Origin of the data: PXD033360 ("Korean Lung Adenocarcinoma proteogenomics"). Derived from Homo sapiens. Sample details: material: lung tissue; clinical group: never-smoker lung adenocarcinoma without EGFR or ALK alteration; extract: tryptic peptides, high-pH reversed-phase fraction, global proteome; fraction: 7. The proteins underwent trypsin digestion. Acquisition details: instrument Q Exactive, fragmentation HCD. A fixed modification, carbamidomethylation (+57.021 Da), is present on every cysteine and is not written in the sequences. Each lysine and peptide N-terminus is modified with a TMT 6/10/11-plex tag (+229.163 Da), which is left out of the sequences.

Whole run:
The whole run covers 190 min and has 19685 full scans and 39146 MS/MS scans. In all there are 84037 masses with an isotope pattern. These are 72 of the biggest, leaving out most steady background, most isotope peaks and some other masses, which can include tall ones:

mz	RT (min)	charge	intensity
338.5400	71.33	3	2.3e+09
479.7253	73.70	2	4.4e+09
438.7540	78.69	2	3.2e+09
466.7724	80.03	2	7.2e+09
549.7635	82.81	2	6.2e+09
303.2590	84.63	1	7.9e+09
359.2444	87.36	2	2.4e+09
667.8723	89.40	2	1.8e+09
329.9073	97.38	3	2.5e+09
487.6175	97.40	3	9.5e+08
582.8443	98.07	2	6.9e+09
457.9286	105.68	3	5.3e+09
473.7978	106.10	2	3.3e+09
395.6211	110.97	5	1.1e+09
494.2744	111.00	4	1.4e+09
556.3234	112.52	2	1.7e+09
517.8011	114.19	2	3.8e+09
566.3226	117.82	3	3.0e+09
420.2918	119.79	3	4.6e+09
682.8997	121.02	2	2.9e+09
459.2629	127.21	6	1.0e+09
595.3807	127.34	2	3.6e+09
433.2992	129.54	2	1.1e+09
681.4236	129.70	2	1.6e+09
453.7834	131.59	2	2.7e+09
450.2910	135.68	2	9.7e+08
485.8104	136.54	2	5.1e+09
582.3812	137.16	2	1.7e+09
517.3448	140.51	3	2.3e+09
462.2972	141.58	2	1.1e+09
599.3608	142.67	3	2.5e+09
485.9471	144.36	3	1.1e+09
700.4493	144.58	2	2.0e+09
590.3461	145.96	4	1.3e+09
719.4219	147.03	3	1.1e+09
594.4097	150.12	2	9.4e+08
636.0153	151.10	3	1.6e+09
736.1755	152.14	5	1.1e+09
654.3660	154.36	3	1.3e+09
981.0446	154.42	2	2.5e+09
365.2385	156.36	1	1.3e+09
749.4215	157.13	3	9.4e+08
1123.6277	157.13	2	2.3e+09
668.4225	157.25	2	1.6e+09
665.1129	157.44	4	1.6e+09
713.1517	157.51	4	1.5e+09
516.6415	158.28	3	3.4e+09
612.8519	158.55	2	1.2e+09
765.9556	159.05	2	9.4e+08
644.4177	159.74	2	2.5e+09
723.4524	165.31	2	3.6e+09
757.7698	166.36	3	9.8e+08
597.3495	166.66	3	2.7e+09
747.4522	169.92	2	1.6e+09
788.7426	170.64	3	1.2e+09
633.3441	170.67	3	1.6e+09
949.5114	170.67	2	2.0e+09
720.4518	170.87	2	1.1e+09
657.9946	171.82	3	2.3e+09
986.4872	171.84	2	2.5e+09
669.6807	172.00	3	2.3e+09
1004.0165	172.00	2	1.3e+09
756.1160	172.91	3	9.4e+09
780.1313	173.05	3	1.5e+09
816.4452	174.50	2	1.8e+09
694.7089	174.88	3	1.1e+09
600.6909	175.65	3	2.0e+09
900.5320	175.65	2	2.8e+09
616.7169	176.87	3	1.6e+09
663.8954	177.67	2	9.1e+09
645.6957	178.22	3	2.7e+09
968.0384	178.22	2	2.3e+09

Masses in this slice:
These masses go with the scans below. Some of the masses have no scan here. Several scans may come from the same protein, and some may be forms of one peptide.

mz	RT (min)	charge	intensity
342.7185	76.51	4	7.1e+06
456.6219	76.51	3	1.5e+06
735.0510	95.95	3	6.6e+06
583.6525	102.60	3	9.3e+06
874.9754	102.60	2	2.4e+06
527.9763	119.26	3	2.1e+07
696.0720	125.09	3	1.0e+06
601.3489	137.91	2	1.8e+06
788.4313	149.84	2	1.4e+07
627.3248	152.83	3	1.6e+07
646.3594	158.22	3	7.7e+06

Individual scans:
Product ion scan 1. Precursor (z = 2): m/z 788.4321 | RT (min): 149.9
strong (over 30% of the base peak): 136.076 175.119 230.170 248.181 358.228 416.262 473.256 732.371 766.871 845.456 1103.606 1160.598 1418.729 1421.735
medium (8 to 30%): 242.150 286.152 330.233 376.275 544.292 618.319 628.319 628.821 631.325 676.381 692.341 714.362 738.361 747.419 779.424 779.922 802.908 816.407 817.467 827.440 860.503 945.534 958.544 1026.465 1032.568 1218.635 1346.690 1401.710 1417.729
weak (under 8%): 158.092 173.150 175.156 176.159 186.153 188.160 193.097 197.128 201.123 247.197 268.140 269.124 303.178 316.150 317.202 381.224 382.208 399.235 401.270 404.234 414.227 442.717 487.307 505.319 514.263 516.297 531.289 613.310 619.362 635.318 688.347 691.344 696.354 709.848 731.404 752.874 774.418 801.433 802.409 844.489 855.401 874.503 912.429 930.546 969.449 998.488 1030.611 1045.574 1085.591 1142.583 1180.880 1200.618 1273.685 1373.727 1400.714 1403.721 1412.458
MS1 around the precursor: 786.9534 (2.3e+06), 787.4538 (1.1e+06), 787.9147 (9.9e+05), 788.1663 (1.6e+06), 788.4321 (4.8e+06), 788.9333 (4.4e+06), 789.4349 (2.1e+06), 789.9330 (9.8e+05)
Top candidate: QDASTLISDLQR
Chance of being right: 99%
Annotated peaks:
y1-NH3	158.092
y1	175.119
IS internal	201.123
tag ion	230.170
LQ internal	242.150
y2-NH3	286.152
y2	303.178
ISD internal	316.150
a1	330.233
b1	358.228
y3-NH3	399.235
y3	416.262
b2	473.256
y4-NH3	514.263
a3	516.297
y4	531.289
b3	544.292
b4-H2O	613.310
y5	618.319
b4	631.325
b5-H2O	714.362
y6	731.404
b5	732.371
parent-H2O^2+	779.424
parent-NH3^2+	779.922
a6	817.467
b6-H2O	827.440
y7	844.489
b6	845.456
a7	930.546
y8	945.534
b7	958.544
y9	1032.568
b8	1045.574
y10-H2O	1085.591
y10	1103.606
b9-H2O	1142.583
b9	1160.598
y11-H2O	1200.618
y11	1218.635
b10	1273.685

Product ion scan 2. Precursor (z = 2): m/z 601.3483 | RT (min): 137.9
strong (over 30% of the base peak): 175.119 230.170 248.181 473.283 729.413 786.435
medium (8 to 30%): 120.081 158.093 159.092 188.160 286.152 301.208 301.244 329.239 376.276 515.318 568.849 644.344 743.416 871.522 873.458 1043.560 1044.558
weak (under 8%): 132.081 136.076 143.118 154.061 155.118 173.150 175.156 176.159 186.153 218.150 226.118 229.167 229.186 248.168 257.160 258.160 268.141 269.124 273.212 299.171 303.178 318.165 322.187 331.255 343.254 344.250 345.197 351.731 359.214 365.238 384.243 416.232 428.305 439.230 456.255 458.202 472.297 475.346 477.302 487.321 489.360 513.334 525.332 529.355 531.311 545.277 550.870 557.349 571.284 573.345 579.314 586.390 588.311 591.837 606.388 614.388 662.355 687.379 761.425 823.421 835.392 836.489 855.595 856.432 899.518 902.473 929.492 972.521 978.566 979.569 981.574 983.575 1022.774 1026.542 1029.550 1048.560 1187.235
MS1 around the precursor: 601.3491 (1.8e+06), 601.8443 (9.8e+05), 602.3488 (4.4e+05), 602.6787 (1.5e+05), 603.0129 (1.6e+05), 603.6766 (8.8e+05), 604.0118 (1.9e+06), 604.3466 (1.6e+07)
Top candidate: VWVDGIQR
Chance of being right: 99%
Annotated peaks:
y1-NH3	158.093
immonium W	159.092
y1	175.119
tag ion	230.170
y2-NH3	286.152
GIQ internal	299.171
a1	301.244
y2	303.178
b1	329.239
y4-NH3	456.255
WVDG internal	458.202
y4	473.283
a2	487.321
b2	515.318
y5-NH3	571.284
a3	586.390
y5	588.311
b3	614.388
y6	687.379
b4	729.413
b5	786.435
y7-NH3	856.432
a6	871.522
y7	873.458
b6	899.518

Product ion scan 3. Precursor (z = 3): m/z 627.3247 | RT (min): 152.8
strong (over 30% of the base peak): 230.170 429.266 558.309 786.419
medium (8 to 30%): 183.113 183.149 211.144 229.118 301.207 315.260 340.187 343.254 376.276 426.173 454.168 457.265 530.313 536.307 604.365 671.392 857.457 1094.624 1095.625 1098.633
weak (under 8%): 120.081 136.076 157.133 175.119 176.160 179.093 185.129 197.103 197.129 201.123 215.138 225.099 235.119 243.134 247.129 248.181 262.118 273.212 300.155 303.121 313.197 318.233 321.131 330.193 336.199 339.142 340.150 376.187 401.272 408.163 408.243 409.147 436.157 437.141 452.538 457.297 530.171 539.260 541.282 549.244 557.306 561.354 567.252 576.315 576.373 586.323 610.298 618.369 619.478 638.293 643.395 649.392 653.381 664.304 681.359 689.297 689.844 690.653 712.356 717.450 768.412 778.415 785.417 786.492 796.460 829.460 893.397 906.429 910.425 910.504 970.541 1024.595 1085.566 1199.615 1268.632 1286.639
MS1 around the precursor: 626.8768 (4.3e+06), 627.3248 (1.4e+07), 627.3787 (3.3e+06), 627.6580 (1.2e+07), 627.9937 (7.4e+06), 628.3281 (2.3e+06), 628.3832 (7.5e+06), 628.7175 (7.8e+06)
Top candidate: AQELDALDNSHPIEV
Chance of being right: 99%
Annotated peaks:
AL-CO internal	157.133
PI-CO internal	183.149
AL internal	185.129
SH-CO internal	197.103
PI internal	211.144
EL-CO internal	215.138
SH internal	225.099
y2-H2O	229.118
tag ion	230.170
HP internal	235.119
EL internal	243.134
y2	247.129
a1	273.212
LDA internal	300.155
b1	301.207
NSH-H2O internal	321.131
NSH internal	339.142
PIE internal	340.187
a2	401.272
b2	429.266
DNSH internal	454.168
y4	457.265
a3	530.313
y10-NH3^2+	539.260
b3-NH3	541.282
b3	558.309
y5-H2O	576.315
a4	643.395
b4-H2O	653.381
b4	671.392
y6	681.359
b11^2+	712.356
b5-H2O	768.412
b5	786.419
a6	829.460
b6	857.457
y8-NH3	893.397
y8	910.425
b7	970.541
b8	1085.566
b9	1199.615
b10-H2O	1268.632
b10	1286.639

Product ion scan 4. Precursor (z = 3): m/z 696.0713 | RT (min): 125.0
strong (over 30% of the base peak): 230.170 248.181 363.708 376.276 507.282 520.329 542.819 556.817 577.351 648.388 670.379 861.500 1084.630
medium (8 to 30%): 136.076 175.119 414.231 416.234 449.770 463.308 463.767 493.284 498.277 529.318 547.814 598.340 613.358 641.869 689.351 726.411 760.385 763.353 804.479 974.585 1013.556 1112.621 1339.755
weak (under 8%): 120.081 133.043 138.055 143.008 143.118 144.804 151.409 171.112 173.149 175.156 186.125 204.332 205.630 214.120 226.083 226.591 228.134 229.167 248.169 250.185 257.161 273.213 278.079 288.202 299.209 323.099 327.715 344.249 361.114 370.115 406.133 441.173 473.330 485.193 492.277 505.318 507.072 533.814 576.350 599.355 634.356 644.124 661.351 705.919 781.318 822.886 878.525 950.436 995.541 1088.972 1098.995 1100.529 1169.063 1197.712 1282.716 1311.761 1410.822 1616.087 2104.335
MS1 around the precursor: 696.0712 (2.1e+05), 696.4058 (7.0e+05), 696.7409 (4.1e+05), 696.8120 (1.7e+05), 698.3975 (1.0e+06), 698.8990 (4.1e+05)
Top candidate: RPQDTVSVIGGVAGGSK
Chance of being right: 99%
Annotated peaks:
IG-CO internal	143.118
IG internal	171.112
GGV internal	214.120
IGG internal	228.134
tag ion	230.170
b4^2+	363.708
y1	376.276
b5^2+	414.231
y2	463.308
b6^2+	463.767
b7-H2O^2+	498.277
b7^2+	507.282
y3	520.329
b8-H2O^2+	547.814
b8^2+	556.817
y4	577.351
b9^2+	613.358
b10^2+	641.869
y5	648.388
b11^2+	670.379
b4	726.411
y7	804.479
y8	861.500
y9	974.585
b7-H2O	995.541
b7	1013.556
a8	1084.630
b8	1112.621
a11	1311.761
b11	1339.755

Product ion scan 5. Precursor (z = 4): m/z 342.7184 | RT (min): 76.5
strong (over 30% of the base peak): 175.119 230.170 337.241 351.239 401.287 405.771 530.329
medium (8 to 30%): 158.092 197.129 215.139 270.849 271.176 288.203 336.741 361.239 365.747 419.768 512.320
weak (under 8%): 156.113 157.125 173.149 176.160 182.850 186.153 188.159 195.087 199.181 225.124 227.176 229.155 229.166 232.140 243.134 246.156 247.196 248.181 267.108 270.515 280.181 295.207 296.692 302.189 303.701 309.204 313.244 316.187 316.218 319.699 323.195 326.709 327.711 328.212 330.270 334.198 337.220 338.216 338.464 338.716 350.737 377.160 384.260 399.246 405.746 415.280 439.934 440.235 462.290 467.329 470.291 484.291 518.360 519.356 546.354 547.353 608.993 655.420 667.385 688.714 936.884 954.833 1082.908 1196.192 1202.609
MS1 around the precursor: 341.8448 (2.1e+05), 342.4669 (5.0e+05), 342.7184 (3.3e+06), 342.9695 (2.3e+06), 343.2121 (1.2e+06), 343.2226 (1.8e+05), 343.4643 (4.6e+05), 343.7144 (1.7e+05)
Top candidate: NKHEIIR
Chance of being right: 98%
Annotated peaks:
y1-NH3	158.092
y1	175.119
tag ion	230.170
y2-NH3	271.176
b3^3+	280.181
y2	288.203
a1	316.218
b4^3+	323.195
y5^2+	334.198
parent-H2O^4+	338.216
parent-NH3^4+	338.464
parent-NH3^4+ isotope	338.716
b2^2+	351.239
y3-NH3	384.260
y3	401.287
b3^2+	419.768
b4^2+	484.291
y4-H2O	512.320
y4	530.329
y5	667.385

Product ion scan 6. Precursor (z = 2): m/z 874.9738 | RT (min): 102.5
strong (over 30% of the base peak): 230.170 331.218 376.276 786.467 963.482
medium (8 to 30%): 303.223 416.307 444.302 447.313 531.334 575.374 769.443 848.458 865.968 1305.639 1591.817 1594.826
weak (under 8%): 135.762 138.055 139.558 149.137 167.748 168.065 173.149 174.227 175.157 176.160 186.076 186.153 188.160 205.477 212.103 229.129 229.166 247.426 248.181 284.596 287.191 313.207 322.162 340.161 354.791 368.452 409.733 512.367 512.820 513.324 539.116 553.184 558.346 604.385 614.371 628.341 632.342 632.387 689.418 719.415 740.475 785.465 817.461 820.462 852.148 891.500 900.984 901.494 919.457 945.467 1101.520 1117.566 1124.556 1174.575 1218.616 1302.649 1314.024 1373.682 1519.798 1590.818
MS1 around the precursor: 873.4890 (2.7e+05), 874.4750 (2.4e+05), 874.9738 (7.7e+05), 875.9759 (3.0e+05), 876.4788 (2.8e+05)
Top candidate: TISTSEDPNQAK
Chance of being right: 99%
Annotated peaks:
PN internal	212.103
tag ion	230.170
a1	303.223
b1	331.218
PNQ internal	340.161
y1	376.276
a2	416.307
b2	444.302
y2	447.313
b3-H2O	513.324
b3	531.334
y3-NH3	558.346
y3	575.374
a4	604.385
b4-H2O	614.371
b4	632.387
y4	689.418
b5	719.415
y5-NH3	769.443
y5	786.467
a6	820.462
b6	848.458
parent-H2O^2+	865.968
y6	901.494
b7-H2O	945.467
b7	963.482
y8	1117.566
b9	1174.575
y9	1218.616
b10	1302.649
y10	1305.639
b11	1373.682

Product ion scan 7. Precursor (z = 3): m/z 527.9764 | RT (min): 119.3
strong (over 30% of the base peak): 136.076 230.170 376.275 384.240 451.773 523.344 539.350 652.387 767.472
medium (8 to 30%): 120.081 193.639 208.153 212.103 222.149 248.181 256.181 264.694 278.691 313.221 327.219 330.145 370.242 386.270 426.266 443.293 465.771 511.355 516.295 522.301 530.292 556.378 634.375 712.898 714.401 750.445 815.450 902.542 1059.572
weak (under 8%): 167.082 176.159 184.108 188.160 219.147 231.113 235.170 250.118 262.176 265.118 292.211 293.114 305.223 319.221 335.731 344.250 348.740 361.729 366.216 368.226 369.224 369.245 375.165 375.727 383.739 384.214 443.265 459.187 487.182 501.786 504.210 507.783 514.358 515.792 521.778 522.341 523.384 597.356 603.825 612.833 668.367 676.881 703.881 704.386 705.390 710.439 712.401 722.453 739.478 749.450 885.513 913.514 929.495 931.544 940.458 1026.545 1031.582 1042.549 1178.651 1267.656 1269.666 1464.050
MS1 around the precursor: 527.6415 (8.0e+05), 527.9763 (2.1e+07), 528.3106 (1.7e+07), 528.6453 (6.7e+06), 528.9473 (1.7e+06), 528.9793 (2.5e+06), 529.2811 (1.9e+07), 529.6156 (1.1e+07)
Top candidate: RGIPNYEFK
Chance of being right: 99%
Annotated peaks:
immonium F	120.081
immonium Y	136.076
PN-CO internal	184.108
b1^2+	193.639
PN internal	212.103
b2^2+	222.149
tag ion	230.170
y2^2+	262.176
YE-CO internal	265.118
b3^2+	278.691
YE internal	293.114
b4^2+	327.219
PNY internal	375.165
b5-NH3^2+	375.727
y1	376.275
b5^2+	384.240
b1	386.270
b2-NH3	426.266
b2	443.293
b6^2+	465.771
PNYE internal	504.210
b7-NH3^2+	521.778
parent-NH3^3+	522.301
y2	523.344
b7^2+	530.292
b3-NH3	539.350
b3	556.378
b8^2+	603.825
y3-H2O	634.375
y3	652.387
a5	739.478
b5-NH3	750.445
b5	767.472
y4	815.450
b6-NH3	913.514
y5	929.495
y6	1026.545
a7	1031.582
b7-NH3	1042.549
b7	1059.572
y8-H2O	1178.651

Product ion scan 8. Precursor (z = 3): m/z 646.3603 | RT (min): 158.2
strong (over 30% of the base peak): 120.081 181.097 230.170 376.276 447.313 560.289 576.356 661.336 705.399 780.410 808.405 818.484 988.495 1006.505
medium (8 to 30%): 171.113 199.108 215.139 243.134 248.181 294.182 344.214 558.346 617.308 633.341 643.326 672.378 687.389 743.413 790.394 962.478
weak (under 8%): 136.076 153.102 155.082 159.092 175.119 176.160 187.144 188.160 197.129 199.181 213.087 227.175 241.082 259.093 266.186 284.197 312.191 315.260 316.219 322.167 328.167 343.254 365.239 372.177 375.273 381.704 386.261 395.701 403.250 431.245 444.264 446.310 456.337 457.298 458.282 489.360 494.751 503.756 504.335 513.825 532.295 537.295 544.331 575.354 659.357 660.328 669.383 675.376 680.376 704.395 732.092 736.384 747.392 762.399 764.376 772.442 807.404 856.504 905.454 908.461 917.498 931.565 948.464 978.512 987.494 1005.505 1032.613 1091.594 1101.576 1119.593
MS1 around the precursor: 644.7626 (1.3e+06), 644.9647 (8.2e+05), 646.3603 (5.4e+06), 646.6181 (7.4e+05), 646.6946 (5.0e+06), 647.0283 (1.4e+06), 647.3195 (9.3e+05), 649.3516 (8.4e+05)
Top candidate: NSETFPTILEEAK
Chance of being right: 99%
Annotated peaks:
immonium F	120.081
PT-CO internal	171.113
PT-H2O internal	181.097
TI-CO internal	187.144
TI-H2O internal	197.129
PT internal	199.108
IL-CO internal	199.181
TI internal	215.139
IL internal	227.175
tag ion	230.170
EE-H2O internal	241.082
LE internal	243.134
EE internal	259.093
PTI-H2O internal	294.182
PTI internal	312.191
a1	316.219
b1	344.214
LEE internal	372.177
y1	376.276
a2	403.250
b2	431.245
y2	447.313
a3	532.295
y3-H2O	558.346
b3	560.289
y3	576.356
a4	633.341
b4-H2O	643.326
b4	661.336
y4-H2O	687.389
y4	705.399
a5	780.410
b5-H2O	790.394
b5	808.405
y5	818.484
b6	905.454
y6	931.565
a7	978.512
b7-H2O	988.495
b7	1006.505
y7	1032.613
a8	1091.594
b8-H2O	1101.576
b8	1119.593

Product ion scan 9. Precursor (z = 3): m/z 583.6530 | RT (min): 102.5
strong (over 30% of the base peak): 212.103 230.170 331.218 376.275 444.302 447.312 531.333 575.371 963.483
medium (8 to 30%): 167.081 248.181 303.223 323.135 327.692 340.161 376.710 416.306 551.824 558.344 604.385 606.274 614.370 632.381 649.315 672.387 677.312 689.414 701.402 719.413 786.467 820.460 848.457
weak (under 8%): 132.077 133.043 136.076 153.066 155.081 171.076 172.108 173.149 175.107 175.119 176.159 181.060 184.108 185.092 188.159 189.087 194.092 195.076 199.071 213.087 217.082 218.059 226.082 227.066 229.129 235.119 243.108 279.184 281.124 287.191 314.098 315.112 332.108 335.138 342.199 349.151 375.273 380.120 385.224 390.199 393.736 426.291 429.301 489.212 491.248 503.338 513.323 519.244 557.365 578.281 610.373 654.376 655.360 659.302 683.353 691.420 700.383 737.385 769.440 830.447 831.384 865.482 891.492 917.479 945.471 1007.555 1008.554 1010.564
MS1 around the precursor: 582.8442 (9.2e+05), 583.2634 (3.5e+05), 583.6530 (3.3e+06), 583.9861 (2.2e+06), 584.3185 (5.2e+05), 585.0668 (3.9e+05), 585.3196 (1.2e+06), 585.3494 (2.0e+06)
The same neutral mass as scan 6, at another charge and at about the same time. The peaks in common include that scan's b5, b6, b7, y1, y2, y3, y4 and y5.
Top candidate: TISTSEDPNQAK
Chance of being right: 99%
Annotated peaks:
ST-H2O internal	171.076
PN-CO internal	184.108
DP-CO internal	185.092
ST internal	189.087
SE-H2O internal	199.071
PN internal	212.103
DP internal	213.087
SE internal	217.082
tag ion	230.170
NQ internal	243.108
a1	303.223
SED-H2O internal	314.098
b1	331.218
SED internal	332.108
PNQ internal	340.161
y1	376.275
y5-NH3^2+	385.224
y5^2+	393.736
a2	416.306
b2-H2O	426.291
y2-H2O	429.301
b2	444.302
y2	447.312
a3	503.338
b3-H2O	513.323
b3	531.333
y3-H2O	557.365
y3-NH3	558.344
y3	575.371
a4	604.385
b4-H2O	614.370
b4	632.381
y4-NH3	672.387
y4	689.414
a5	691.420
b5-H2O	701.402
b5	719.413
y5-NH3	769.440
y5	786.467
a6	820.460
b6-H2O	830.447
b6	848.457
b7-H2O	945.471
b7	963.483

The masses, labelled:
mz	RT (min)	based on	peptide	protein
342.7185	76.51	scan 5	NKHEIIR	DIAPH1
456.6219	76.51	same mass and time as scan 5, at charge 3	NKHEIIR	DIAPH1
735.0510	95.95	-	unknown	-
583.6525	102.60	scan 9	TISTSEDPNQAK	NPEPPS
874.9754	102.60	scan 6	TISTSEDPNQAK	NPEPPS
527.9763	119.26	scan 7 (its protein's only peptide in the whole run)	RGIPNYEFK	UFD1 (rests on one peptide)
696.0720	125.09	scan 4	RPQDTVSVIGGVAGGSK	NPEPPS
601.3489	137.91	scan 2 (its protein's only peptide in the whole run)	VWVDGIQR	RASSF7 (rests on one peptide)
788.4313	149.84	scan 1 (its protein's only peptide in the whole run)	QDASTLISDLQR	TRIM22 (rests on one peptide)
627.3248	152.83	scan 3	AQELDALDNSHPIEV	NPEPPS (or a close relative)
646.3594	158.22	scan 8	NSETFPTILEEAK	DIAPH1

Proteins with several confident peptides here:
- Scans 3, 4, 6 and 9: 3 peptides of Puromycin-sensitive aminopeptidase (NPEPPS, P55786). These scans cover residues 407-421, 545-556 and 805-821 of its 919 residues. 1 of the peptides could also come from a close relative.
- Scans 5 and 8: 2 peptides of Protein diaphanous homolog 1 (DIAPH1, O60610). These scans cover residues 213-219 and 1253-1265 of its 1272 residues.